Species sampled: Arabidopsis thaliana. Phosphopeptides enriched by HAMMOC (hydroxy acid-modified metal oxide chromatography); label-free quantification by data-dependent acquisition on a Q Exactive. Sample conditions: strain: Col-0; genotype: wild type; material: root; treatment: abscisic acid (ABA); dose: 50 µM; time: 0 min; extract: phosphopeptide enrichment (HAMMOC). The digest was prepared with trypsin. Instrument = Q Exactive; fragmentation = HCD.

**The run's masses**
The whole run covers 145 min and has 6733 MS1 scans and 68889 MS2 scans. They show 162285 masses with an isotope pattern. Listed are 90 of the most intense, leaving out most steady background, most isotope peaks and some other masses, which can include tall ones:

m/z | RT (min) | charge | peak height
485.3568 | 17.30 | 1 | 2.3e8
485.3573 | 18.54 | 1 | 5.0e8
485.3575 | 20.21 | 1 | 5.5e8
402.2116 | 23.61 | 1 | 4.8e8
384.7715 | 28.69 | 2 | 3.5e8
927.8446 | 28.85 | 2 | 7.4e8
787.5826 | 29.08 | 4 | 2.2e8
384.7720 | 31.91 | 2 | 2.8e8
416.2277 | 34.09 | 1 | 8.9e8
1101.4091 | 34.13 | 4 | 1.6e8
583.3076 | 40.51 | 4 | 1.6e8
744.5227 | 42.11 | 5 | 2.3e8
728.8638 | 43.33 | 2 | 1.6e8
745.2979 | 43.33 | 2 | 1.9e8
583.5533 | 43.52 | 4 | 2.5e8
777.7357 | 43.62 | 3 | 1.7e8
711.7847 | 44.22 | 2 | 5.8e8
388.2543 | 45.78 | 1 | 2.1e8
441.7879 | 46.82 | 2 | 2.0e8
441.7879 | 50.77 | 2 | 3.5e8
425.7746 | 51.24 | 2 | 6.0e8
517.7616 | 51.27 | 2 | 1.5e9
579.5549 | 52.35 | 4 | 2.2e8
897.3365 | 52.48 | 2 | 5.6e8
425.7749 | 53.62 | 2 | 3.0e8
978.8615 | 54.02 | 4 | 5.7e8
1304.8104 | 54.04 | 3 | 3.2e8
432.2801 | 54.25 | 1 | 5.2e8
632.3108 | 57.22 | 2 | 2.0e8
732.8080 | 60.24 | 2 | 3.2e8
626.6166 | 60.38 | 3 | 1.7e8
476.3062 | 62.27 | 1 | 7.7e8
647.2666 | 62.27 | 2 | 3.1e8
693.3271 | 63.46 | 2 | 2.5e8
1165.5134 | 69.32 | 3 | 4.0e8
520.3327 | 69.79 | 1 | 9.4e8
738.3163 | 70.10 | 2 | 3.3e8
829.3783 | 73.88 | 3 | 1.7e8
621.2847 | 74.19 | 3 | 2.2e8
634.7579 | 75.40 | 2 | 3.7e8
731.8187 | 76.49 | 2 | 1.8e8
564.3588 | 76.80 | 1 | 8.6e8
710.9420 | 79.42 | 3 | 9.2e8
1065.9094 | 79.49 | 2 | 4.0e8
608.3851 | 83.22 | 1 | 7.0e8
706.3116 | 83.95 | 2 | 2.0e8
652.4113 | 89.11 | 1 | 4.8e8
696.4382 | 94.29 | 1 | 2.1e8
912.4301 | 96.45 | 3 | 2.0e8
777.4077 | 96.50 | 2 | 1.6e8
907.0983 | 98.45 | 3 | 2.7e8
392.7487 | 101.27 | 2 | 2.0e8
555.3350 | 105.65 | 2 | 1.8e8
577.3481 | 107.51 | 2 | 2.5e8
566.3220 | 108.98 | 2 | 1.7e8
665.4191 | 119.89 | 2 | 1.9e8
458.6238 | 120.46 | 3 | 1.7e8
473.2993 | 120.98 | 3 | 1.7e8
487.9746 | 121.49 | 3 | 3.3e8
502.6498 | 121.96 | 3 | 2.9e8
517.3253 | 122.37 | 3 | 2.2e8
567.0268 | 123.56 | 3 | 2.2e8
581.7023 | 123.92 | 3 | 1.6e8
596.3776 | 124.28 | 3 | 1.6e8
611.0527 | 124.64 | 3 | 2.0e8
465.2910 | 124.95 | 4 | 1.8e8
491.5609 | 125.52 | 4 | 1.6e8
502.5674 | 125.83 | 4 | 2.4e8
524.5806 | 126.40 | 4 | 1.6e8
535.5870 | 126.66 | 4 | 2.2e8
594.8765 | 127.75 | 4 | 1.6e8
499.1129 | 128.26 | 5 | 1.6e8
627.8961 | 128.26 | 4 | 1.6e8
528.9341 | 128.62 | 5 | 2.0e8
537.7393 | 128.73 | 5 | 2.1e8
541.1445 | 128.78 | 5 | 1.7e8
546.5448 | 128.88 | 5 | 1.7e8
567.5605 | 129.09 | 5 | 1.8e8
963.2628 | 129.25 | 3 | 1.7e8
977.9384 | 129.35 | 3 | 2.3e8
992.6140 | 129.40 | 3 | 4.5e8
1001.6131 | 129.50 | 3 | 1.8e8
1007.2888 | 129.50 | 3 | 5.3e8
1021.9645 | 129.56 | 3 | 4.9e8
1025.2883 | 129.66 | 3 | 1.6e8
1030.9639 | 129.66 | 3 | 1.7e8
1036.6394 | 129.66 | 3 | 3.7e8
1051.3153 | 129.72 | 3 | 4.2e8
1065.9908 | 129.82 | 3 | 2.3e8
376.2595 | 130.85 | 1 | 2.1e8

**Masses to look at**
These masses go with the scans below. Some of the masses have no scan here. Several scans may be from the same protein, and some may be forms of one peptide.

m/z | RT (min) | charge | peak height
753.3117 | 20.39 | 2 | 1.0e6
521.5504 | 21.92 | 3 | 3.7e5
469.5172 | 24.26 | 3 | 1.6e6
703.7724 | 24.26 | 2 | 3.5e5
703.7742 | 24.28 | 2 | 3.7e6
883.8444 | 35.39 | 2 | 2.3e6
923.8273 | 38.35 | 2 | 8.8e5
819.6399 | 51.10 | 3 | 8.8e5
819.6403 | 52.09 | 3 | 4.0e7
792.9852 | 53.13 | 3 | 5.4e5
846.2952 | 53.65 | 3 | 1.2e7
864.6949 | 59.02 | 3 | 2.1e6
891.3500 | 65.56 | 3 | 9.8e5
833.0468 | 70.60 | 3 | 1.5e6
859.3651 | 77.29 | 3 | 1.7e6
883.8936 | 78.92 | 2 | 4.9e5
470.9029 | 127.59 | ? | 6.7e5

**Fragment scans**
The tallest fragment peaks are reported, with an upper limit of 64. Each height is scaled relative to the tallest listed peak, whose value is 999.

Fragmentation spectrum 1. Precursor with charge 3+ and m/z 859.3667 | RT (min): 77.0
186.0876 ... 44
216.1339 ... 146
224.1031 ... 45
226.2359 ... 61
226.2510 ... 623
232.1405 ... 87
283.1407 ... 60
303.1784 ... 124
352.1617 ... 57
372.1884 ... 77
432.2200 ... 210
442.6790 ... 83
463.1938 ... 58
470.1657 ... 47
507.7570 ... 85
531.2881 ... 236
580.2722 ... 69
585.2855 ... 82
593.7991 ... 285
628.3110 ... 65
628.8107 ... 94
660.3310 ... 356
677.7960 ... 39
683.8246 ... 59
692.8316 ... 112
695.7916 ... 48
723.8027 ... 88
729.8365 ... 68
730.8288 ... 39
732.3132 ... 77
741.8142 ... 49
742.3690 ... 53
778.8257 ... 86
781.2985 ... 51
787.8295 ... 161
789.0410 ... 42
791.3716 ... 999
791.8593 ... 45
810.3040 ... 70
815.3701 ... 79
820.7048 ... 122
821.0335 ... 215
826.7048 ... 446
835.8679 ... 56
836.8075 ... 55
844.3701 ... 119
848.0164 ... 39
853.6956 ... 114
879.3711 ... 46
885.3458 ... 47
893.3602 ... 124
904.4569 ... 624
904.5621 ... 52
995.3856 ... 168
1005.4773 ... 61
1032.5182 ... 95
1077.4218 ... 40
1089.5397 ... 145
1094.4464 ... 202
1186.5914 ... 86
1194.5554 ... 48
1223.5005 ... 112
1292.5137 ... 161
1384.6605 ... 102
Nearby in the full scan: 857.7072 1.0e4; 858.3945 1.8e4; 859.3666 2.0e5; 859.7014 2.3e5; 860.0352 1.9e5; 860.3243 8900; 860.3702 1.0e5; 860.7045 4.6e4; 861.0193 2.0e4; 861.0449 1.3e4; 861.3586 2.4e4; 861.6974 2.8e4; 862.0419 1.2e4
Proposed sequence: SKSS(+79.97)PENGQVES(+79.97)PGQIMEVEAGR
Reliability: 75%
Not ruled out: SKS(+79.97)SPENGQVES(+79.97)PGQIMEVEAGR (20%)
Positional isomers that this scan does not fully resolve.
Protein: Serine/arginine-rich splicing factor RS41 (RS41, P92966)
Marked peaks, taking the likeliest candidate: 186.0876 (internal GQ), 216.1339 (b2), 232.1405 (y2), 283.1407 (internal PGQ), 303.1784 (y3), 372.1884 (b4-H3PO4), 432.2200 (y4), 470.1657 (b4), 507.7570 (y9-H2O++), 531.2881 (y5), 585.2855 (y11-NH3++), 593.7991 (y11++), 628.3110 (y12-H3PO4++), 628.8107 (y12-H3PO4++ isotope), 660.3310 (y6), 692.8316 (y13-H3PO4++), 723.8027 (b14-H3PO4++), 741.8142 (y13++), 742.3690 (y14-H3PO4++), 787.8295 (b15-H3PO4++), 791.3716 (y7), 810.3040 (b7), 826.7048 (precursor-H3PO4+++), 844.3701 (b16-H3PO4++), 853.6956 (precursor-NH3+++), 893.3602 (b16++), 904.4569 (y8), 995.3856 (b9), 1032.5182 (y9), 1077.4218 (b10-NH3), 1089.5397 (y10), 1094.4464 (b10), 1186.5914 (y11), 1223.5005 (b11), 1292.5137 (b12-H3PO4), 1384.6605 (y13-H3PO4)

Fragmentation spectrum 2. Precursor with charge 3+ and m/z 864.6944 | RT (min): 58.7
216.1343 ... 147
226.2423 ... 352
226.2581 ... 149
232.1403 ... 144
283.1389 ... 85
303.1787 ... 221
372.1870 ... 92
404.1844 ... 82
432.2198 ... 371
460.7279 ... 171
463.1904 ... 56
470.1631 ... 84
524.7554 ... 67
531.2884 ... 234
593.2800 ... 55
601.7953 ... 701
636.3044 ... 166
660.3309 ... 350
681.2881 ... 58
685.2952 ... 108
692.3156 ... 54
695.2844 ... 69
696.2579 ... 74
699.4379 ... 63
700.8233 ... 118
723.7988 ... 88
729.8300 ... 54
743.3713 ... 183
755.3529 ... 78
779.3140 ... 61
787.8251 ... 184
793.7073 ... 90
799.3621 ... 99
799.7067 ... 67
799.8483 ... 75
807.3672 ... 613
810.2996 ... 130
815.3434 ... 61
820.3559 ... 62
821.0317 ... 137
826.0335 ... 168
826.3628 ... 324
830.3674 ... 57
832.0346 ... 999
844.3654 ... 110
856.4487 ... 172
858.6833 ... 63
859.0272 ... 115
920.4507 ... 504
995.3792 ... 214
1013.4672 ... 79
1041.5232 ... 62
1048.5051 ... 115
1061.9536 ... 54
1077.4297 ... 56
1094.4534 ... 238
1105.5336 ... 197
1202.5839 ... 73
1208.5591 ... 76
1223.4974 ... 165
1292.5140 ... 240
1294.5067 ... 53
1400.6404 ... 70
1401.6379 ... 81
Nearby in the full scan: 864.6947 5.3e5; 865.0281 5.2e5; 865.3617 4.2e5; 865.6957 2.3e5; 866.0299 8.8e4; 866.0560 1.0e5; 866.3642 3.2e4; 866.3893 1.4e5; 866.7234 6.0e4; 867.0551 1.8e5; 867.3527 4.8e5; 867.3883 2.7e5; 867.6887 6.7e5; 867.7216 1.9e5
Proposed sequence: SKSS(+79.97)PENGQVES(+79.97)PGQIM(+15.99)EVEAGR
Reliability: 80%
Not ruled out: SKS(+79.97)SPENGQVES(+79.97)PGQIM(+15.99)EVEAGR (20%)
Positional isomers that this scan does not fully resolve.
Protein: Serine/arginine-rich splicing factor RS41 (RS41, P92966)
Marked peaks, taking the likeliest candidate: 216.1343 (b2), 232.1403 (y2), 283.1389 (internal PGQ), 303.1787 (y3), 372.1870 (b4-H3PO4), 404.1844 (y7++), 432.2198 (y4), 460.7279 (y8++), 470.1631 (b4), 524.7554 (y9++), 531.2884 (y5), 593.2800 (y11-NH3++), 601.7953 (y11++), 636.3044 (y12-H3PO4++), 660.3309 (y6), 685.2952 (y12++), 695.2844 (b13-H3PO4++), 696.2579 (b6), 700.8233 (y13-H3PO4++), 723.7988 (b14-H3PO4++), 743.3713 (y7-CH4SO), 787.8251 (b15-H3PO4++), 799.3621 (y14++), 807.3672 (y7), 810.2996 (b7), 832.0346 (precursor-H3PO4+++), 844.3654 (b16-H3PO4++), 856.4487 (y8-CH4SO), 858.6833 (precursor-H2O+++), 859.0272 (precursor-NH3+++), 920.4507 (y8), 995.3792 (b9), 1048.5051 (y9), 1061.9536 (y19++), 1077.4297 (b10-NH3), 1094.4534 (b10), 1105.5336 (y10), 1202.5839 (y11), 1223.4974 (b11), 1292.5140 (b12-H3PO4), 1400.6404 (y13-H3PO4), 1401.6379 (y13-H3PO4 isotope)

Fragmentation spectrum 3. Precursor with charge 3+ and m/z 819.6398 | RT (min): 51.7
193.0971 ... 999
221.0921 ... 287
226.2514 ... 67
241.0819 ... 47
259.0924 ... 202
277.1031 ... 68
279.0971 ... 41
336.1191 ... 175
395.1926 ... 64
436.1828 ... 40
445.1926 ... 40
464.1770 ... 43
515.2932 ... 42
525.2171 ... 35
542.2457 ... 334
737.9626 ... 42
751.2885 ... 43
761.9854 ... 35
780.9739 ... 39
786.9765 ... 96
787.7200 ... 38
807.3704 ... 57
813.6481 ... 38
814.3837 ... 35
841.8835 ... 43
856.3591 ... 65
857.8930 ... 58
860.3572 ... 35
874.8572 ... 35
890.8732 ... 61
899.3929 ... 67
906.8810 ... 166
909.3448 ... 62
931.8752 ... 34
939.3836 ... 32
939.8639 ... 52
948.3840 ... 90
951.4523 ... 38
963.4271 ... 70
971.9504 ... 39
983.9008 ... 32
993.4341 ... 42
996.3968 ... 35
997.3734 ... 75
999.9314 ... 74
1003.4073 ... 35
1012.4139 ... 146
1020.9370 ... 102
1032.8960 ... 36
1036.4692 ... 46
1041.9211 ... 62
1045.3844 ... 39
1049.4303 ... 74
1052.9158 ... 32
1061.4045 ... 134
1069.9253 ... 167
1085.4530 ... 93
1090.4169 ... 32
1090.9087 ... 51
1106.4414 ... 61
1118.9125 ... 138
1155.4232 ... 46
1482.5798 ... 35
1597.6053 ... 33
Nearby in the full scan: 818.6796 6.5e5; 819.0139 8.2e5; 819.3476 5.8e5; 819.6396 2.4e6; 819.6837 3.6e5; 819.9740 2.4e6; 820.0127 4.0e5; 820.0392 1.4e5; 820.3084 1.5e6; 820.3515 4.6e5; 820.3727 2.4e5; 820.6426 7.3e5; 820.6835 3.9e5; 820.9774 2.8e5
Proposed sequence: GYDGADS(+79.97)PIRES(+79.97)PSRS(+79.97)PPAEE
Reliability: 50%
Not ruled out: GYDGADS(+79.97)PIRES(+79.97)PS(+79.97)RSPPAEE (25%); GYDGADS(+79.97)PLRES(+79.97)PS(+79.97)RSPPAEE (25%)
Protein: Serine/arginine-rich splicing factor RS41 (RS41, P92966)
Marked peaks, taking the likeliest candidate: 193.0971 (a2), 221.0921 (b2), 259.0924 (y2-H2O), 277.1031 (y2), 279.0971 (internal YD), 336.1191 (b3), 395.1926 (internal PPAE), 436.1828 (a5), 445.1926 (y4), 464.1770 (b5), 525.2171 (y9++), 542.2457 (y5), 751.2885 (y12++), 786.9765 (precursor-H3PO4+++), 807.3704 (y14-H3PO4++), 856.3591 (y14++), 890.8732 (y15-H3PO4++), 909.3448 (b16-H3PO4++), 939.8639 (y15++), 948.3840 (y16-H3PO4++), 951.4523 (y9-H3PO4), 983.9008 (y17-H3PO4++), 997.3734 (y16++), 1012.4139 (y18-H3PO4++), 1032.8960 (y17++), 1041.9211 (b19-H3PO4++), 1049.4303 (y9), 1061.4045 (y18++), 1069.9253 (y19-H3PO4++), 1090.9087 (b19++), 1106.4414 (b20-H3PO4++), 1118.9125 (y19++), 1155.4232 (b20++)

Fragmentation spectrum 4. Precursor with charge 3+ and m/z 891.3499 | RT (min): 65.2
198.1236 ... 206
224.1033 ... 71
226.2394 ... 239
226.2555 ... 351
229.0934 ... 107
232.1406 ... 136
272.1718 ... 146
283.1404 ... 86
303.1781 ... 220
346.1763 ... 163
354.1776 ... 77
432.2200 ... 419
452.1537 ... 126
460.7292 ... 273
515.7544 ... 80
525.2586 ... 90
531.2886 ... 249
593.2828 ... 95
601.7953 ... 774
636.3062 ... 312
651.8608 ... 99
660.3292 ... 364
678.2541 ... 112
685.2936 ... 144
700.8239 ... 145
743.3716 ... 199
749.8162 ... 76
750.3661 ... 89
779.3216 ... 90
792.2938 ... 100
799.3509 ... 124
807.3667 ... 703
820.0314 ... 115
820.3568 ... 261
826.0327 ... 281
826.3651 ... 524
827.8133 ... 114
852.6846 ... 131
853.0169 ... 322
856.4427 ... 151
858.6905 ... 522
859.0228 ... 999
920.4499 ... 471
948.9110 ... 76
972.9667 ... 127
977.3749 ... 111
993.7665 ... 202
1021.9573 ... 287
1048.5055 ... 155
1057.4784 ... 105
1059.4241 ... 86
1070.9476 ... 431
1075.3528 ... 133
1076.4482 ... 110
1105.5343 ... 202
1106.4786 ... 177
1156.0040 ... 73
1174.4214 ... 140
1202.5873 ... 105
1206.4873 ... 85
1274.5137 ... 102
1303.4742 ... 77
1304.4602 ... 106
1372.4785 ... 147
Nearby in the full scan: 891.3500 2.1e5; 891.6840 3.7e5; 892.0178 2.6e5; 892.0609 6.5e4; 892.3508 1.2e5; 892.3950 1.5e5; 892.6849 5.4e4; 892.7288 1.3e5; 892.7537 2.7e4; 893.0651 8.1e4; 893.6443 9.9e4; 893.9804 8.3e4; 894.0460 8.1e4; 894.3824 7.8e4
Proposed sequence: S(+79.97)KSS(+79.97)PENGQVES(+79.97)PGQIM(+15.99)EVEAGR
Reliability: 55%
Not ruled out: SKS(+79.97)S(+79.97)PENGQVES(+79.97)PGQIM(+15.99)EVEAGR (20%); S(+79.97)KS(+79.97)SPENGQVES(+79.97)PGQIM(+15.99)EVEAGR (15%)
Positional isomers that this scan does not fully resolve.
Protein: Serine/arginine-rich splicing factor RS41 (RS41, P92966)
Marked peaks, taking the likeliest candidate: 198.1236 (b2-H3PO4), 232.1406 (y2), 283.1404 (internal PGQ), 303.1781 (y3), 432.2200 (y4), 452.1537 (b4-H3PO4), 460.7292 (y8++), 515.7544 (y9-H2O++), 531.2886 (y5), 593.2828 (y11-NH3++), 601.7953 (y11++), 636.3062 (y12-H3PO4++), 660.3292 (y6), 678.2541 (b6-H3PO4), 685.2936 (y12++), 700.8239 (y13-H3PO4++), 743.3716 (y7-CH4SO), 749.8162 (y13++), 750.3661 (y14-H3PO4++), 792.2938 (b7-H3PO4), 799.3509 (y14++), 807.3667 (y7), 827.8133 (b15-H3PO4++), 858.6905 (precursor-H3PO4+++), 859.0228 (precursor-H3PO4+++ isotope), 920.4499 (y8), 948.9110 (y17++), 977.3749 (b9-H3PO4), 1048.5055 (y9), 1075.3528 (b9), 1076.4482 (b10-H3PO4), 1105.5343 (y10), 1174.4214 (b10), 1202.5873 (y11), 1372.4785 (b12-H3PO4)

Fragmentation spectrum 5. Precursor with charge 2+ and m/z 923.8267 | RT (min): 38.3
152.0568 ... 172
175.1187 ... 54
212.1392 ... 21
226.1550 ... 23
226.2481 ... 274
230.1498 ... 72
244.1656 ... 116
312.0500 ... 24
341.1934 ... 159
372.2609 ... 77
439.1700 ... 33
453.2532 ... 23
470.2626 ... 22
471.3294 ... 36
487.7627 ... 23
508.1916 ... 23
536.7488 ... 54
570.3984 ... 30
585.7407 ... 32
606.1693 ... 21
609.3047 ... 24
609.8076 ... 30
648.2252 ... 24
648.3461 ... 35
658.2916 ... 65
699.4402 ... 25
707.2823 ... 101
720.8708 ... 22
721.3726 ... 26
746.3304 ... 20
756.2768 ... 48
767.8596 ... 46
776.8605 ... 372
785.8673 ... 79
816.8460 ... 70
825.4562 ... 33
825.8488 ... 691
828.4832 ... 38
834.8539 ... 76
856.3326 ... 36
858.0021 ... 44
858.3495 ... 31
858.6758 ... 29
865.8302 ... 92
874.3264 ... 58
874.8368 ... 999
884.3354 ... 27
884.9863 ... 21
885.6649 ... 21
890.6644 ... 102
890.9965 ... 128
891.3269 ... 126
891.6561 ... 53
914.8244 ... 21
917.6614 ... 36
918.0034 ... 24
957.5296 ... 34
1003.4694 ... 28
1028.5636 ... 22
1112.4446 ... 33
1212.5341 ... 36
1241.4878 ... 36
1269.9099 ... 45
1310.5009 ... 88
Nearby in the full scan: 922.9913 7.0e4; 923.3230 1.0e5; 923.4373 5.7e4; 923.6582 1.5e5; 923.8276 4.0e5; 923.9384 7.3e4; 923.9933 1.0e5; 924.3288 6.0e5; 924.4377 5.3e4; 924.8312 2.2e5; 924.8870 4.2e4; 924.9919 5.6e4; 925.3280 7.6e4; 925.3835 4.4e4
Proposed sequence: GYDGADS(+79.97)PIRES(+79.97)PS(+79.97)R
Reliability: 50%
Not ruled out: GYDGADS(+79.97)PLRES(+79.97)PS(+79.97)R (50%)
These differ only by I and L, which have the same mass.
Protein: Serine/arginine-rich splicing factor RS41 (RS41, P92966)
Marked peaks, taking the likeliest candidate: 175.1187 (y1), 341.1934 (y3-H3PO4), 439.1700 (y3), 508.1916 (y4-H3PO4), 585.7407 (y9-H3PO4++), 606.1693 (y4), 648.2252 (b7-H3PO4), 707.2823 (y12-H3PO4++), 756.2768 (y12++), 858.3495 (b9-H3PO4), 874.8368 (precursor-H3PO4++), 891.3269 (y6), 914.8244 (precursor-H2O++), 1003.4694 (y8-H3PO4), 1112.4446 (b10), 1241.4878 (b11), 1310.5009 (b12-H3PO4)

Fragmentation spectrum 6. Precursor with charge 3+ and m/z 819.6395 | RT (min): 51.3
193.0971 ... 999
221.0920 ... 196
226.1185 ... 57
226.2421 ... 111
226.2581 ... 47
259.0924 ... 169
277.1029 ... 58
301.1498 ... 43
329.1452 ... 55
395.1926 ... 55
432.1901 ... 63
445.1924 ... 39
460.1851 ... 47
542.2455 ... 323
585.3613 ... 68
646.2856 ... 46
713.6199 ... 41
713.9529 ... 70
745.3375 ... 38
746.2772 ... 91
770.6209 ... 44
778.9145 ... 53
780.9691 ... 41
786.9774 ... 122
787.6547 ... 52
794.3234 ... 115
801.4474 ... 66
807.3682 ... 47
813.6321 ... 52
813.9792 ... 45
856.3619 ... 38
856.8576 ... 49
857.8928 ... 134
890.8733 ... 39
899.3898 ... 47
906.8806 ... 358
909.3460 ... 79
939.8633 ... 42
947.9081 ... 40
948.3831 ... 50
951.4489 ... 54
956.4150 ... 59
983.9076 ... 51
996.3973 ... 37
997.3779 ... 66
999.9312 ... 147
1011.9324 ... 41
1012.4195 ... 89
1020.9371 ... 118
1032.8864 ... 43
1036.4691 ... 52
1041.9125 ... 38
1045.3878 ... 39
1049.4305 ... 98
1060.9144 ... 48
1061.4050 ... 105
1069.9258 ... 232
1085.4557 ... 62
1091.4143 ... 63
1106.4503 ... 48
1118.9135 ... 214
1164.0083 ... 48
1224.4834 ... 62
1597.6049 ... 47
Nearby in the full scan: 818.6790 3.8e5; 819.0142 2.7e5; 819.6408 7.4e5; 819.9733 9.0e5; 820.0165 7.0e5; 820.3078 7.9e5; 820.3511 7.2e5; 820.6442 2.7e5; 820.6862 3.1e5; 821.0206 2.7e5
Proposed sequence: GYDGADS(+79.97)PIRES(+79.97)PSRS(+79.97)PPAEE
Reliability: 60%
Not ruled out: GYDGADS(+79.97)PIRES(+79.97)PS(+79.97)RSPPAEE (20%); GYDGADS(+79.97)PLRES(+79.97)PS(+79.97)RSPPAEE (20%)
Protein: Serine/arginine-rich splicing factor RS41 (RS41, P92966)
Marked peaks, taking the likeliest candidate: 193.0971 (a2), 221.0920 (b2), 259.0924 (y2-H2O), 277.1029 (y2), 395.1926 (internal PPAE), 445.1924 (y4), 542.2455 (y5), 746.2772 (y19+++), 786.9774 (precursor-H3PO4+++), 807.3682 (y14-H3PO4++), 813.6321 (precursor-H2O+++), 856.3619 (y14++), 856.8576 (y14++ isotope), 890.8733 (y15-H3PO4++), 909.3460 (b16-H3PO4++), 939.8633 (y15++), 948.3831 (y16-H3PO4++), 951.4489 (y9-H3PO4), 983.9076 (y17-H3PO4++), 997.3779 (y16++), 1012.4195 (y18-H3PO4++), 1032.8864 (y17++), 1041.9125 (b19-H3PO4++), 1049.4305 (y9), 1061.4050 (y18++), 1069.9258 (y19-H3PO4++), 1106.4503 (b20-H3PO4++), 1118.9135 (y19++)

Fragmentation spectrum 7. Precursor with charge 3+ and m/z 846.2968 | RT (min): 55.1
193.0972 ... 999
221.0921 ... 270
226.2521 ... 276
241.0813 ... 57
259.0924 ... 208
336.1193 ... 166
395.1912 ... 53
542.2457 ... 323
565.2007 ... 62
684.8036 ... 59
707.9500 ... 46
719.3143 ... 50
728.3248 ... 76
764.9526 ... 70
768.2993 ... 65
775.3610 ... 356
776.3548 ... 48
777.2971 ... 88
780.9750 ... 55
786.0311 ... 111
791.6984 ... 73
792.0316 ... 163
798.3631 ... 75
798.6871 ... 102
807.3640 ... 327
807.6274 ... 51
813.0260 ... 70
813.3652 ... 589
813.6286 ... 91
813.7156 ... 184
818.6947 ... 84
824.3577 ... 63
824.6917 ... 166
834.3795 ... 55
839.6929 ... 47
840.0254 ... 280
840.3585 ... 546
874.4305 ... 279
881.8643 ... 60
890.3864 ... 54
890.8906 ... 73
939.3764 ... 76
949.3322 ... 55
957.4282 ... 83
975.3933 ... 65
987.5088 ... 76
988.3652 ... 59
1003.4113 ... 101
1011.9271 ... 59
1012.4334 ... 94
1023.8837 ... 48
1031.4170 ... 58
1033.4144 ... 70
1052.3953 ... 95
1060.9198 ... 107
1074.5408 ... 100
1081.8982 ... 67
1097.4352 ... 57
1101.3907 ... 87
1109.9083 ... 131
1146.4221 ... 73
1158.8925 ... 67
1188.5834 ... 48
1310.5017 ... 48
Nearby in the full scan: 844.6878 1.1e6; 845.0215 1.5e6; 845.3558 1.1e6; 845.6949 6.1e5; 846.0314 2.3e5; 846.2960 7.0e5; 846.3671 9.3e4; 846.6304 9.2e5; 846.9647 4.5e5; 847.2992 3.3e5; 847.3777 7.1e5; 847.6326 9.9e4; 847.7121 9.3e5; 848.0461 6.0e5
Proposed sequence: GYDGADS(+79.97)PIRES(+79.97)PS(+79.97)RS(+79.97)PPAEE
Reliability: 40%
Not ruled out: GYDGADS(+79.97)PLRES(+79.97)PS(+79.97)RS(+79.97)PPAEE (40%)
These differ only by I and L, which have the same mass.
Protein: Serine/arginine-rich splicing factor RS41 (RS41, P92966)
Marked peaks, taking the likeliest candidate: 193.0972 (a2), 221.0921 (b2), 259.0924 (y2-H2O), 336.1193 (b3), 395.1912 (internal PPAE), 542.2457 (y5), 565.2007 (y9++), 813.6286 (precursor-H3PO4+++), 949.3322 (b16-H3PO4++), 988.3652 (y16-H3PO4++), 1023.8837 (y17-H3PO4++), 1031.4170 (y9-H3PO4), 1052.3953 (y18-H3PO4++), 1081.8982 (b19-H3PO4++), 1101.3907 (y18++), 1109.9083 (y19-H3PO4++), 1146.4221 (b20-H3PO4++), 1158.8925 (y19++), 1310.5017 (b12-H3PO4)

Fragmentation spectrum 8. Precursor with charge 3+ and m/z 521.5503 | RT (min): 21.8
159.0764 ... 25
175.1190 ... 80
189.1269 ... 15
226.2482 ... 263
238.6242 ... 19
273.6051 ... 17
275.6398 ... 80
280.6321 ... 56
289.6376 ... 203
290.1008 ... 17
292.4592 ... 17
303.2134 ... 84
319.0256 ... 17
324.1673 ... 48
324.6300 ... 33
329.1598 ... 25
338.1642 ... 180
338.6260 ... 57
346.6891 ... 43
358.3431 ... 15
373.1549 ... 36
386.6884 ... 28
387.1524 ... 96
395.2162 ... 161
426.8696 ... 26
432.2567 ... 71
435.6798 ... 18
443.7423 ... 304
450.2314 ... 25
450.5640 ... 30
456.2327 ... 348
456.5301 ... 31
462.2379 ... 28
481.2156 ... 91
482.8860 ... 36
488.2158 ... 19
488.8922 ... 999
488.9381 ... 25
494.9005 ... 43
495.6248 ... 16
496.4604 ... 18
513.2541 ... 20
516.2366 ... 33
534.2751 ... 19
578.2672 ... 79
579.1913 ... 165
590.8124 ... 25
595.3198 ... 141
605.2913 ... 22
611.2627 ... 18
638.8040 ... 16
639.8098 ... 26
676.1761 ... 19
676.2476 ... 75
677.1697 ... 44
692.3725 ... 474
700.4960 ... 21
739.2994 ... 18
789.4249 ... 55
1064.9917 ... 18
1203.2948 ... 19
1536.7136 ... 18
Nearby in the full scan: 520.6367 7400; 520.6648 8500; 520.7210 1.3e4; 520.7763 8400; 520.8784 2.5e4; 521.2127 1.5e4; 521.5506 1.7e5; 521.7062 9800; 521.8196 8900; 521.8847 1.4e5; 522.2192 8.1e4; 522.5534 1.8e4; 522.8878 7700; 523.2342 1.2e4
Proposed sequence: GES(+79.97)RS(+79.97)PPPYEKR
Reliability: 99%
Protein: Serine/arginine-rich splicing factor RS41 (RS41, P92966)
Marked peaks: 159.0764 (a2), 175.1190 (y1), 290.1008 (b5-H3PO4++), 303.2134 (y2), 338.6260 (b6-H3PO4++), 346.6891 (y5++), 387.1524 (b7-H3PO4++), 395.2162 (y6++), 432.2567 (y3), 435.6798 (b8-H3PO4++), 443.7423 (y7++), 488.8922 (precursor-H3PO4+++), 579.1913 (b5-H3PO4), 595.3198 (y4), 605.2913 (y9++), 676.2476 (b6-H3PO4), 677.1697 (b5), 692.3725 (y5), 789.4249 (y6)

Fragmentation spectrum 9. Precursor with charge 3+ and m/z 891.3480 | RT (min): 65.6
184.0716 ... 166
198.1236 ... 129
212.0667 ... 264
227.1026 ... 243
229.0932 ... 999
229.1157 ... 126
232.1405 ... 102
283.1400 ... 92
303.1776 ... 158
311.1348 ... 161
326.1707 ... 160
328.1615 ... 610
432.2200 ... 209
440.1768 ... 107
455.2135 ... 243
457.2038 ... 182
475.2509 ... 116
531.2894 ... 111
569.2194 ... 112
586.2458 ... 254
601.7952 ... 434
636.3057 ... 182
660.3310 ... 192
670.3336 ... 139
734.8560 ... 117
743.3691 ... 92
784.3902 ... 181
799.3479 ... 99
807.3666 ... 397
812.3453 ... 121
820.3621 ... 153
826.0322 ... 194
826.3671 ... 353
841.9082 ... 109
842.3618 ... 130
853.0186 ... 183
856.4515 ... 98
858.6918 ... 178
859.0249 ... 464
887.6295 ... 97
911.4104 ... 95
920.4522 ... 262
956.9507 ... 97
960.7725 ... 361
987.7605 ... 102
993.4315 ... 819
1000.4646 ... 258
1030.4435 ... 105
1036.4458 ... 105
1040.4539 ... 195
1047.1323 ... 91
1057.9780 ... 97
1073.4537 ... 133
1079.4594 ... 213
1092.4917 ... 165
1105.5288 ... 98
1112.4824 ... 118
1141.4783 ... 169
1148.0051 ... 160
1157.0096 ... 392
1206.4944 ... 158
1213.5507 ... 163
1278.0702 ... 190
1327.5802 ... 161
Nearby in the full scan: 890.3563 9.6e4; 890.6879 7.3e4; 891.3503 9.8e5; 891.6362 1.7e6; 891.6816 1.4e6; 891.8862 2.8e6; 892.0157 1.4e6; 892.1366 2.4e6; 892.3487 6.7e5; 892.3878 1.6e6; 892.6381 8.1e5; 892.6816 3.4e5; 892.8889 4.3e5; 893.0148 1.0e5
Proposed sequence: S(+79.97)KSS(+79.97)PENGQVES(+79.97)PGQIM(+15.99)EVEAGR
Reliability: 65%
Not ruled out: S(+79.97)KS(+79.97)SPENGQVES(+79.97)PGQIM(+15.99)EVEAGR (20%); SKS(+79.97)S(+79.97)PENGQVES(+79.97)PGQIM(+15.99)EVEAGR (5%)
Positional isomers that this scan does not fully resolve.
Protein: Serine/arginine-rich splicing factor RS41 (RS41, P92966)
Marked peaks, taking the likeliest candidate: 198.1236 (b2-H3PO4), 232.1405 (y2), 303.1776 (y3), 432.2200 (y4), 531.2894 (y5), 601.7952 (y11++), 636.3057 (y12-H3PO4++), 660.3310 (y6), 743.3691 (y7-CH4SO), 799.3479 (y14++), 807.3666 (y7), 856.4515 (y8-CH4SO), 858.6918 (precursor-H3PO4+++), 859.0249 (precursor-H3PO4+++ isotope), 920.4522 (y8), 1105.5288 (y10)

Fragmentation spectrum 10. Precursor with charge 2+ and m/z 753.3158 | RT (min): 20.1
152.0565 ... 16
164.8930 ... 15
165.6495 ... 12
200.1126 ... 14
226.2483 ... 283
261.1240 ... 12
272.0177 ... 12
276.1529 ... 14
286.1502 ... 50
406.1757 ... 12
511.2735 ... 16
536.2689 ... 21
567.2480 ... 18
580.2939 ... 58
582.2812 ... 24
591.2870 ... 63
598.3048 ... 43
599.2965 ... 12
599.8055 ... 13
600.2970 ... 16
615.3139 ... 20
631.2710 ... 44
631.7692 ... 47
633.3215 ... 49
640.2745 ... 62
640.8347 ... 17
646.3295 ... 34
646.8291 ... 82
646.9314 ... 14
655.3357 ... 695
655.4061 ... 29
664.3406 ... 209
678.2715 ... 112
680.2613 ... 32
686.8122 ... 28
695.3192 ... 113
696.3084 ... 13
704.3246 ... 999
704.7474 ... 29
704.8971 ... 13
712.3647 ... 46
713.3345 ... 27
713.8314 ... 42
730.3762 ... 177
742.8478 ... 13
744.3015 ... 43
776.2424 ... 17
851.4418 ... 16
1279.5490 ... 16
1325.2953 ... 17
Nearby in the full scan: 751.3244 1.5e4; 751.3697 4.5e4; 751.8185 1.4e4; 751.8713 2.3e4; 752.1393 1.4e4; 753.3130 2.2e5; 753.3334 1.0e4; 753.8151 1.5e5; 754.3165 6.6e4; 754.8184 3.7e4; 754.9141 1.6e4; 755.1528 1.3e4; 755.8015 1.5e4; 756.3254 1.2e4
Proposed sequence: RES(+79.97)RS(+79.97)PPPYEK
Reliability: 99%
Protein: Serine/arginine-rich splicing factor RS41 (RS41, P92966)
Marked peaks: 261.1240 (internal PY), 276.1529 (y2), 286.1502 (b2), 511.2735 (b4-H3PO4), 536.2689 (y4), 615.3139 (y5-H2O), 631.2710 (b10-H3PO4++), 631.7692 (b10-H3PO4++ isotope), 633.3215 (y5), 678.2715 (b5-H3PO4), 680.2613 (b10++), 704.3246 (precursor-H3PO4++), 712.3647 (y6-H2O), 730.3762 (y6), 744.3015 (precursor-H2O++), 776.2424 (b5)

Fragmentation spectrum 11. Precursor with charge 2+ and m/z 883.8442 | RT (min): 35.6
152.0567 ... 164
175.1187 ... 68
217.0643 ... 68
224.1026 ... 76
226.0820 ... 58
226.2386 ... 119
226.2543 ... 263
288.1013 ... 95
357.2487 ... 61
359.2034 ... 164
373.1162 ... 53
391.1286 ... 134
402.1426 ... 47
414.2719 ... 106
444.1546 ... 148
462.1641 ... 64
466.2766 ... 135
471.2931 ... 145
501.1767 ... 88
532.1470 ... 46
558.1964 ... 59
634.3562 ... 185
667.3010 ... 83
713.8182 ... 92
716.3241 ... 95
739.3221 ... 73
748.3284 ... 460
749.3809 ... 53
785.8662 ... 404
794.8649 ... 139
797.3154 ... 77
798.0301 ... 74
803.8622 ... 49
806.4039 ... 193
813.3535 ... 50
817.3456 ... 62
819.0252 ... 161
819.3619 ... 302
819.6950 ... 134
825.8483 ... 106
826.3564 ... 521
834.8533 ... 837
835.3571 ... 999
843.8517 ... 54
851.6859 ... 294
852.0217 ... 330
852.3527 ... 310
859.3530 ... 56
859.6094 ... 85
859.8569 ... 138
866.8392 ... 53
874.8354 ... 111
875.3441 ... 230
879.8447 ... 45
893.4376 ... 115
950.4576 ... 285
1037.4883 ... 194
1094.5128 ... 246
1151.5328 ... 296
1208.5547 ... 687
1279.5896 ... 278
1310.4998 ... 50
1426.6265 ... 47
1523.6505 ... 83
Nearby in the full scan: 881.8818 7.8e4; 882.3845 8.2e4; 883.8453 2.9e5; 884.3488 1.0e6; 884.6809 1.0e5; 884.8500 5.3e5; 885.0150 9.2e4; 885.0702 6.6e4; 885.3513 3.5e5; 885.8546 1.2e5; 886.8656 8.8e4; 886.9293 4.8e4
Proposed sequence: GYDGADS(+79.97)PIRES(+79.97)PSR
Reliability: 30%
Not ruled out: GYDGADS(+79.97)PLRES(+79.97)PSR (30%)
These differ only by I and L, which have the same mass.
Protein: Serine/arginine-rich splicing factor RS41 (RS41, P92966), if the peptide is right
Marked peaks, taking the likeliest candidate: 175.1187 (y1), 359.2034 (y3), 667.3010 (y12-H3PO4++), 834.8533 (precursor-H3PO4++), 835.3571 (precursor-H3PO4++ isotope), 874.8354 (precursor-H2O++), 875.3441 (precursor-NH3++), 1310.4998 (b12-H3PO4)

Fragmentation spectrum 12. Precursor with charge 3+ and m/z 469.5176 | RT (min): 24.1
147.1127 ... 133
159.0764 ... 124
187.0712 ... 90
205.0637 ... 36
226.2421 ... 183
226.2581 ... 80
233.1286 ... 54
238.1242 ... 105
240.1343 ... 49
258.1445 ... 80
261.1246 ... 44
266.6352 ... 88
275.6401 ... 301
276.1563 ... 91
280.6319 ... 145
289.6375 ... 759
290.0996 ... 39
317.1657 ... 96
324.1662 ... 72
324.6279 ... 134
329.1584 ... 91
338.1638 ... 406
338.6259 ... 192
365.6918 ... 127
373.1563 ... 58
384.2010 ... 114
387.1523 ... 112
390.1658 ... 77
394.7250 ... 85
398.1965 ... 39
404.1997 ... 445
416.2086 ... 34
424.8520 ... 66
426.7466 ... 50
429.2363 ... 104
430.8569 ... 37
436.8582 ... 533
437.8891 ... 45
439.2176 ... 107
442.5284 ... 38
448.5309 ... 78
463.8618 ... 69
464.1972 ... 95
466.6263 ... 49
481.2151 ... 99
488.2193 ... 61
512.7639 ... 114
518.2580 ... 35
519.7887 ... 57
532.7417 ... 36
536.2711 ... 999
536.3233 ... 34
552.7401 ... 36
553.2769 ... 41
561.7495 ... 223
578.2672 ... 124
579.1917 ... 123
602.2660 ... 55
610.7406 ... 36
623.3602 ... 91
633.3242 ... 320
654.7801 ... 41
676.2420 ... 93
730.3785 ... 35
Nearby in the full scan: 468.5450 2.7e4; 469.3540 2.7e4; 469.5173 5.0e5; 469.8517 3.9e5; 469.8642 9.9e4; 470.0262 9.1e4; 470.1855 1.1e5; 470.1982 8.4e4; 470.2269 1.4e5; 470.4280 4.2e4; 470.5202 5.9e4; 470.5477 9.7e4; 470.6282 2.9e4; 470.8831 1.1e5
Relative to scan 8, this peptide measures about 156.10 Da lighter. Moved by the same mass: that scan's y2 to 147.1127 (y1 here), y3 to 276.1563 (y2 here), y4 to 439.2176 (y3 here), y5 to 536.2711 (y4 here), y6 to 633.3242 (y5 here).
Proposed sequence: GES(+79.97)RS(+79.97)PPPYEK
Reliability: 99%
Protein: Serine/arginine-rich splicing factor RS41 (RS41, P92966)
Marked peaks: 147.1127 (y1), 159.0764 (a2), 187.0712 (b2), 233.1286 (internal PY-CO), 258.1445 (y2-H2O), 261.1246 (internal PY), 276.1563 (y2), 290.0996 (b5-H3PO4++), 317.1657 (y5++), 338.6259 (b6-H3PO4++), 365.6918 (y6++), 387.1523 (b7-H3PO4++), 390.1658 (internal PYE), 436.8582 (precursor-H3PO4+++), 439.2176 (y3), 518.2580 (y4-H2O), 536.2711 (y4), 561.7495 (y9-H3PO4++), 579.1917 (b5-H3PO4), 610.7406 (y9++), 633.3242 (y5), 676.2420 (b6-H3PO4), 730.3785 (y6)

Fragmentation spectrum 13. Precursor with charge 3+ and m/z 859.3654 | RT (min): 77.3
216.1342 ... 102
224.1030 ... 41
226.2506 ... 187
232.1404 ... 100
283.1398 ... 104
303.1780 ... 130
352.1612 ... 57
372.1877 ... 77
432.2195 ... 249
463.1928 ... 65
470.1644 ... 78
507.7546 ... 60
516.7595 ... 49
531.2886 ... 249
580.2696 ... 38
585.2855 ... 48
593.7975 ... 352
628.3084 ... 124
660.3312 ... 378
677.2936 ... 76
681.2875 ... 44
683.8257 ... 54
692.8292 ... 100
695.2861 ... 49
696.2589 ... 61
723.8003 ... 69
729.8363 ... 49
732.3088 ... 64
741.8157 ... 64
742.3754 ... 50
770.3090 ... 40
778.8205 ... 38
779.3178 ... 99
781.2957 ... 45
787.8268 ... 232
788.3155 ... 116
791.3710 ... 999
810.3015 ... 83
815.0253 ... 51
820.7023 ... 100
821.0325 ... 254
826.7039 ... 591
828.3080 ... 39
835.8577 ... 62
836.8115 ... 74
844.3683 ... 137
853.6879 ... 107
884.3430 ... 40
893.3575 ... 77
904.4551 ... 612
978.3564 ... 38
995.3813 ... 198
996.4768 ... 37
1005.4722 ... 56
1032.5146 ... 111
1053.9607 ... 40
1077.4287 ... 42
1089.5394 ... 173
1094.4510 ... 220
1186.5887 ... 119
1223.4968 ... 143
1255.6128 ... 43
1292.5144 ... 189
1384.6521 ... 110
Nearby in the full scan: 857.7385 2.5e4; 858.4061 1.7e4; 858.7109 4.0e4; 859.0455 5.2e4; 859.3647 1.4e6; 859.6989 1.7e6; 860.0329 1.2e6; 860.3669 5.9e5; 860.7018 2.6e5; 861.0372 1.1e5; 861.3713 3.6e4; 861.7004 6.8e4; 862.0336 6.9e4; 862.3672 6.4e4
Proposed sequence: SKSS(+79.97)PENGQVES(+79.97)PGQIMEVEAGR
Reliability: 75%
Not ruled out: SKS(+79.97)SPENGQVES(+79.97)PGQIMEVEAGR (20%)
Positional isomers that this scan does not fully resolve.
Protein: Serine/arginine-rich splicing factor RS41 (RS41, P92966)
Marked peaks, taking the likeliest candidate: 216.1342 (b2), 232.1404 (y2), 283.1398 (internal PGQ), 303.1780 (y3), 372.1877 (b4-H3PO4), 432.2195 (y4), 470.1644 (b4), 507.7546 (y9-H2O++), 516.7595 (y9++), 531.2886 (y5), 585.2855 (y11-NH3++), 593.7975 (y11++), 628.3084 (y12-H3PO4++), 660.3312 (y6), 677.2936 (y12++), 692.8292 (y13-H3PO4++), 695.2861 (b13-H3PO4++), 696.2589 (b6), 723.8003 (b14-H3PO4++), 741.8157 (y13++), 787.8268 (b15-H3PO4++), 791.3710 (y7), 810.3015 (b7), 826.7039 (precursor-H3PO4+++), 828.3080 (b15-NH3++), 836.8115 (b15++), 844.3683 (b16-H3PO4++), 853.6879 (precursor-NH3+++), 893.3575 (b16++), 904.4551 (y8), 978.3564 (b9-NH3), 995.3813 (b9), 996.4768 (b10-H3PO4), 1032.5146 (y9), 1053.9607 (y19++), 1077.4287 (b10-NH3), 1089.5394 (y10), 1094.4510 (b10), 1186.5887 (y11), 1223.4968 (b11), 1255.6128 (y12-H3PO4), 1292.5144 (b12-H3PO4), 1384.6521 (y13-H3PO4)

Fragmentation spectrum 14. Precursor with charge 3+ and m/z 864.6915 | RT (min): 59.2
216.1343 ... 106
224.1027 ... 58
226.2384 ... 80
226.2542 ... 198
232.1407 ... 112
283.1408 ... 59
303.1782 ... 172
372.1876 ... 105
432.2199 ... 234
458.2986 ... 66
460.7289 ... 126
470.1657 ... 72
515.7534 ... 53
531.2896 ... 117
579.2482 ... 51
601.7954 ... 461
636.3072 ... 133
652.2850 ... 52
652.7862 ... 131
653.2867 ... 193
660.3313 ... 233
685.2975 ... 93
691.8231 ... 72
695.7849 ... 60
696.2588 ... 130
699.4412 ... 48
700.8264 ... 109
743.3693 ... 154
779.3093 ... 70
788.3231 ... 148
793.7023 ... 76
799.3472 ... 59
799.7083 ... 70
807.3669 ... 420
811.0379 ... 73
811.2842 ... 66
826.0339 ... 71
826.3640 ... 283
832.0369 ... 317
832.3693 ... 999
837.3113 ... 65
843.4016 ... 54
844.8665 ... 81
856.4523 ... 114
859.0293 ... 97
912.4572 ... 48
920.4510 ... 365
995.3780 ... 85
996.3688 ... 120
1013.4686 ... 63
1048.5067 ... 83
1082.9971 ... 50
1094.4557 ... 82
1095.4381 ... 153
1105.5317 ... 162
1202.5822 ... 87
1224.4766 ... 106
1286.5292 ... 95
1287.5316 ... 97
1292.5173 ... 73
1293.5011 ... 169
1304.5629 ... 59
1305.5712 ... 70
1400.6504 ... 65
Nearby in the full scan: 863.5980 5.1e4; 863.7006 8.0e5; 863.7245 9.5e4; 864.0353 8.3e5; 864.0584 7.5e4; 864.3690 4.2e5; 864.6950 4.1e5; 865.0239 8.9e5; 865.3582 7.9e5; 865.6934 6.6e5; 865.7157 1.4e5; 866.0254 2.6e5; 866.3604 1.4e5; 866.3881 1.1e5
Proposed sequence: SKSS(+79.97)PENGQVES(+79.97)PGQIM(+15.99)EVEAGR
Reliability: 80%
Not ruled out: SKS(+79.97)SPENGQVES(+79.97)PGQIM(+15.99)EVEAGR (20%)
Positional isomers that this scan does not fully resolve.
Protein: Serine/arginine-rich splicing factor RS41 (RS41, P92966)
Marked peaks, taking the likeliest candidate: 216.1343 (b2), 232.1407 (y2), 283.1408 (internal PGQ), 303.1782 (y3), 372.1876 (b4-H3PO4), 432.2199 (y4), 460.7289 (y8++), 470.1657 (b4), 515.7534 (y9-H2O++), 531.2896 (y5), 601.7954 (y11++), 636.3072 (y12-H3PO4++), 660.3313 (y6), 685.2975 (y12++), 696.2588 (b6), 700.8264 (y13-H3PO4++), 743.3693 (y7-CH4SO), 799.3472 (y14++), 807.3669 (y7), 832.0369 (precursor-H3PO4+++), 856.4523 (y8-CH4SO), 920.4510 (y8), 995.3780 (b9), 1048.5067 (y9), 1094.4557 (b10), 1105.5317 (y10), 1202.5822 (y11), 1292.5173 (b12-H3PO4), 1400.6504 (y13-H3PO4)

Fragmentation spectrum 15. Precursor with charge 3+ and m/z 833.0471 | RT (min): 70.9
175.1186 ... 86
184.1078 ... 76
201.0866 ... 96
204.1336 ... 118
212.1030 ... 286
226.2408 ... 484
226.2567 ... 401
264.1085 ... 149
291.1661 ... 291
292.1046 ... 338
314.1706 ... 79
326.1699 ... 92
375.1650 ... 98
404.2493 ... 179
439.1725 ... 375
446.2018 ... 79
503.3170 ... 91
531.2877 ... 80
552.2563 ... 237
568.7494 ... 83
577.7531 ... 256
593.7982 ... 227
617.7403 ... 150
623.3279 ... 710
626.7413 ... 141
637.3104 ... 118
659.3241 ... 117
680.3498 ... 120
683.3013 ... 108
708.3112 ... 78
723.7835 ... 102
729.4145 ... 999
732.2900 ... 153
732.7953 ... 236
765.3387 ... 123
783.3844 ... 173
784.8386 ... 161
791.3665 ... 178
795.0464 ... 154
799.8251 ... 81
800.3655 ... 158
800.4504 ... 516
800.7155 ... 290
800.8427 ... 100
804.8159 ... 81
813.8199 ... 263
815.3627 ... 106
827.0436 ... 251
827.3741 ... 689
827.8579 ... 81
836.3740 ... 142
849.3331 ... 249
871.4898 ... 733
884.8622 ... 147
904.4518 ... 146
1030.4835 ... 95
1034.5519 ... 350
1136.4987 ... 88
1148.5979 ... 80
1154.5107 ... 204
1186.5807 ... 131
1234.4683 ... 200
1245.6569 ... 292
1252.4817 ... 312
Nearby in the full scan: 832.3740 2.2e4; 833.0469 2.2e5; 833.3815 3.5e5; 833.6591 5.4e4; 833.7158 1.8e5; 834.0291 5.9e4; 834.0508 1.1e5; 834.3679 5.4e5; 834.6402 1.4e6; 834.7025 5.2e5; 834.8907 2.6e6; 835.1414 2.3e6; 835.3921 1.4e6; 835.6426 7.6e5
Proposed sequence: S(+79.97)KSSPENGQVESPGQIMEVEAGR at M+1
Reliability: 30%
Not ruled out: SKSS(+79.97)PENGQVESPGQIMEVEAGR at M+1 (15%)
Positional isomers that this scan does not fully resolve.
Protein: Serine/arginine-rich splicing factor RS41 (RS41, P92966), if the peptide is right
Marked peaks, taking the likeliest candidate: 175.1186 (y1), 531.2877 (y5), 593.7982 (y11++), 637.3104 (y12++), 732.7953 (b14++), 791.3665 (y7), 904.4518 (y8), 1186.5807 (y11)

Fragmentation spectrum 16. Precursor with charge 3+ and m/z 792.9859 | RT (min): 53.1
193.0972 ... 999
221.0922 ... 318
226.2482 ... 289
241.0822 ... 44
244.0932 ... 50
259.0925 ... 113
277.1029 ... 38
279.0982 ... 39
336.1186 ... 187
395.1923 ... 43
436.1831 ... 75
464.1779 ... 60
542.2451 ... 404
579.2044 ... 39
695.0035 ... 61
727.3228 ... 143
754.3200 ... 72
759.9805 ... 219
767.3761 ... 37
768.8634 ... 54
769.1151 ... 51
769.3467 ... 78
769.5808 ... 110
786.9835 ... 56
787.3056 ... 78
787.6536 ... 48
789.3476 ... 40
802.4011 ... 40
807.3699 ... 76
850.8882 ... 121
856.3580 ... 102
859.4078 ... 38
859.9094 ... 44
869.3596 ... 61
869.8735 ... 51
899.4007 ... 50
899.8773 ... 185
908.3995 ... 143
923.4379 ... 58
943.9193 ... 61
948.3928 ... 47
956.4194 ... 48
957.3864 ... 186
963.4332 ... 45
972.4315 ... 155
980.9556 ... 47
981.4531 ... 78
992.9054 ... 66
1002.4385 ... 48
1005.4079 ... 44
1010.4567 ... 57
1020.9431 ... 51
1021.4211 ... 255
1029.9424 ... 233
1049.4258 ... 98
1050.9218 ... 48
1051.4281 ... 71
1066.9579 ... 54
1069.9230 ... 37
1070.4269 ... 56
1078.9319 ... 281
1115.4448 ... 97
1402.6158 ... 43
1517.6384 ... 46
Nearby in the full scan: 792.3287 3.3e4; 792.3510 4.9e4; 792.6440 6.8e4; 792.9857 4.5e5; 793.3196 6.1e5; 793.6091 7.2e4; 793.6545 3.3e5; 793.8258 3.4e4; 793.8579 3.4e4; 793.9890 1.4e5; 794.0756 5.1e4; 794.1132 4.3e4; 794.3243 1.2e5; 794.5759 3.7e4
Proposed sequence: GYDGADSPIRES(+79.97)PSRS(+79.97)PPAEE
Reliability: 60%
Not ruled out: GYDGADSPIRES(+79.97)PS(+79.97)RSPPAEE (15%); GYDGADSPLRES(+79.97)PS(+79.97)RSPPAEE (15%)
Protein: Serine/arginine-rich splicing factor RS41 (RS41, P92966)
Marked peaks, taking the likeliest candidate: 193.0972 (a2), 221.0922 (b2), 244.0932 (internal DGA), 259.0925 (y2-H2O), 277.1029 (y2), 279.0982 (internal YD), 336.1186 (b3), 395.1923 (internal PPAE), 436.1831 (a5), 464.1779 (b5), 542.2451 (y5), 579.2044 (b6), 786.9835 (precursor-H2O+++), 787.3056 (precursor-NH3+++), 807.3699 (y14-H3PO4++), 850.8882 (y15-H3PO4++), 856.3580 (y14++), 869.3596 (b16-H3PO4++), 899.8773 (y15++), 908.3995 (y16-H3PO4++), 943.9193 (y17-H3PO4++), 957.3864 (y16++), 972.4315 (y18-H3PO4++), 992.9054 (y17++), 1021.4211 (y18++), 1029.9424 (y19-H3PO4++), 1049.4258 (y9), 1050.9218 (b19++), 1051.4281 (b19++ isotope), 1069.9230 (y19-H2O++), 1070.4269 (y19-H2O++ isotope), 1078.9319 (y19++), 1115.4448 (b20++)

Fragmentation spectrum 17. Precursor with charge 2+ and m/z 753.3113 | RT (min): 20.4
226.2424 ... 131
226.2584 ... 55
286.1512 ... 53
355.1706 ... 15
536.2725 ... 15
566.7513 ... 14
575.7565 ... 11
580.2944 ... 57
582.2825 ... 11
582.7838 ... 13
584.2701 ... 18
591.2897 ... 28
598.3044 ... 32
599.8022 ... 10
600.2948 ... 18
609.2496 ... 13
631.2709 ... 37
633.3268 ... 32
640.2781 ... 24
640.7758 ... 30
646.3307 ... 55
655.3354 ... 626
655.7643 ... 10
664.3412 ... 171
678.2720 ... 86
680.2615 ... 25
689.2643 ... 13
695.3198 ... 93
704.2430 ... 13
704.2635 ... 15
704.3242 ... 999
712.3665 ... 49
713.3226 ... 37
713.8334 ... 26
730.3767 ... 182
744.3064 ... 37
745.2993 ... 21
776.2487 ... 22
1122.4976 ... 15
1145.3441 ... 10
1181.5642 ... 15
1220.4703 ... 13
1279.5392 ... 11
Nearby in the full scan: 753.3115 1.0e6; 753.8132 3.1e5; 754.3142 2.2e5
The same precursor as scan 10 and at about the same time. The peaks in common include scan 10's b2, b5, b10++, y4, y5 and y6.
Proposed sequence: RES(+79.97)RS(+79.97)PPPYEK
Reliability: 99%
Protein: Serine/arginine-rich splicing factor RS41 (RS41, P92966)
Marked peaks: 286.1512 (b2), 355.1706 (b3-H3PO4), 536.2725 (y4), 566.7513 (b9-H3PO4++), 584.2701 (internal PPPYE), 609.2496 (b4), 631.2709 (b10-H3PO4++), 633.3268 (y5), 678.2720 (b5-H3PO4), 680.2615 (b10++), 704.3242 (precursor-H3PO4++), 712.3665 (y6-H2O), 730.3767 (y6), 744.3064 (precursor-H2O++), 776.2487 (b5), 1122.4976 (y9-H3PO4), 1220.4703 (y9)

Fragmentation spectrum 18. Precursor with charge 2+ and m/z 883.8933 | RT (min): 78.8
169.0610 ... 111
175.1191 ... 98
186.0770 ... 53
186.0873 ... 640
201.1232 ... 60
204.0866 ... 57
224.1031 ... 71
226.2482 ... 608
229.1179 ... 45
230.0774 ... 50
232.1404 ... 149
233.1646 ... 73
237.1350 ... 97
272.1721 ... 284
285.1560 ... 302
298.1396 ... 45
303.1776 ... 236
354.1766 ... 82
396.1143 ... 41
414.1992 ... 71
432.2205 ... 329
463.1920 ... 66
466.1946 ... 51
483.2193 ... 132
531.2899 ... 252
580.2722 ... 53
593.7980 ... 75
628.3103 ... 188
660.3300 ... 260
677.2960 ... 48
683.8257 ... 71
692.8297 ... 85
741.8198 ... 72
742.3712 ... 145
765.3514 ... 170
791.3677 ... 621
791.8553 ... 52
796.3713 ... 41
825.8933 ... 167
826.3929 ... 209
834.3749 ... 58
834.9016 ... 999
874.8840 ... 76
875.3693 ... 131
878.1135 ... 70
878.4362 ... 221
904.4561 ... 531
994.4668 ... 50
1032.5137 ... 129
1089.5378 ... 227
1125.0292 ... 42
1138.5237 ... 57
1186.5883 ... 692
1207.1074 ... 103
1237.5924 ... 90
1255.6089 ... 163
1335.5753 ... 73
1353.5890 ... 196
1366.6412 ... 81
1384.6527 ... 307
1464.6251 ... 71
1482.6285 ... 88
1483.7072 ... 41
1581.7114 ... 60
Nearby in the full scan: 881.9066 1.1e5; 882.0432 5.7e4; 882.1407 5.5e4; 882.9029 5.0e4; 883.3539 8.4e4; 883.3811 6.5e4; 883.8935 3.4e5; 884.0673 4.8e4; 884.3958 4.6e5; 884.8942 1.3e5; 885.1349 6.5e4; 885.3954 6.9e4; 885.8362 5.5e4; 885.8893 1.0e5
Proposed sequence: GQVES(+79.97)PGQIMEVEAGR
Reliability: 99%
Protein: Serine/arginine-rich splicing factor RS41 (RS41, P92966)
Marked peaks: 169.0610 (b2-NH3), 175.1191 (y1), 186.0873 (b2), 201.1232 (internal VE-CO), 229.1179 (internal VE), 232.1404 (y2), 285.1560 (b3), 303.1776 (y3), 396.1143 (internal VES(+79.97)), 414.1992 (b4), 432.2205 (y4), 483.2193 (b5-H3PO4), 531.2899 (y5), 580.2722 (b6-H3PO4), 593.7980 (y11++), 628.3103 (y12-H3PO4++), 660.3300 (y6), 677.2960 (y12++), 692.8297 (y13-H3PO4++), 741.8198 (y13++), 742.3712 (y14-H3PO4++), 765.3514 (b8-H3PO4), 791.3677 (y7), 834.9016 (precursor-H3PO4++), 874.8840 (precursor-H2O++), 878.4362 (b9-H3PO4), 904.4561 (y8), 1032.5137 (y9), 1089.5378 (y10), 1138.5237 (b11-H3PO4), 1186.5883 (y11), 1237.5924 (b12-H3PO4), 1255.6089 (y12-H3PO4), 1335.5753 (b12), 1353.5890 (y12), 1366.6412 (b13-H3PO4), 1384.6527 (y13-H3PO4), 1482.6285 (y13), 1581.7114 (y14)

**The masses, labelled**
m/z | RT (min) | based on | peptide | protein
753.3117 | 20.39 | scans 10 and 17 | RES(+79.97)RS(+79.97)PPPYEK | RS41
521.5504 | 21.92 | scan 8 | GES(+79.97)RS(+79.97)PPPYEKR | RS41
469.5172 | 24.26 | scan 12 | GES(+79.97)RS(+79.97)PPPYEK | RS41
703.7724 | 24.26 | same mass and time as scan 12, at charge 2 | GES(+79.97)RS(+79.97)PPPYEK | RS41
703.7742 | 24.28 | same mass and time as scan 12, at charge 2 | GES(+79.97)RS(+79.97)PPPYEK | RS41
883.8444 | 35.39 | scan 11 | GYDGADS(+79.97)PIRES(+79.97)PSR (only a guess) | RS41, if the peptide is right
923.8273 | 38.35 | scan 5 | GYDGADS(+79.97)PIRES(+79.97)PS(+79.97)R (I or L uncertain) | RS41
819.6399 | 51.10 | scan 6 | GYDGADS(+79.97)PIRES(+79.97)PSRS(+79.97)PPAEE (site uncertain) | RS41
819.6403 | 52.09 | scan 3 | GYDGADS(+79.97)PIRES(+79.97)PSRS(+79.97)PPAEE (site uncertain) | RS41
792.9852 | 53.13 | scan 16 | GYDGADSPIRES(+79.97)PSRS(+79.97)PPAEE (site uncertain) | RS41
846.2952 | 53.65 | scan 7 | GYDGADS(+79.97)PIRES(+79.97)PS(+79.97)RS(+79.97)PPAEE (I or L uncertain) | RS41
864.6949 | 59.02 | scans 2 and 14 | SKSS(+79.97)PENGQVES(+79.97)PGQIM(+15.99)EVEAGR (site uncertain) | RS41
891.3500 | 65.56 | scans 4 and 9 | S(+79.97)KSS(+79.97)PENGQVES(+79.97)PGQIM(+15.99)EVEAGR (site uncertain) | RS41
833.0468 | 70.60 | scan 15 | S(+79.97)KSSPENGQVESPGQIMEVEAGR at M+1 (only a guess) | RS41, if the peptide is right
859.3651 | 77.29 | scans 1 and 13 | SKSS(+79.97)PENGQVES(+79.97)PGQIMEVEAGR (site uncertain) | RS41
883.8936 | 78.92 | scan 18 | GQVES(+79.97)PGQIMEVEAGR | RS41
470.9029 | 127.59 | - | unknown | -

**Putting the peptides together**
- Scans 1, 2, 3, 4, 5, 6, 7, 8, 9, 10, 12, 13, 14, 16, 17 and 18: 7 peptides of Serine/arginine-rich splicing factor RS41 (RS41, P92966). These scans cover residues 270-292 and 313-356 of its 356 residues. Scans 11 and 15 may belong here too.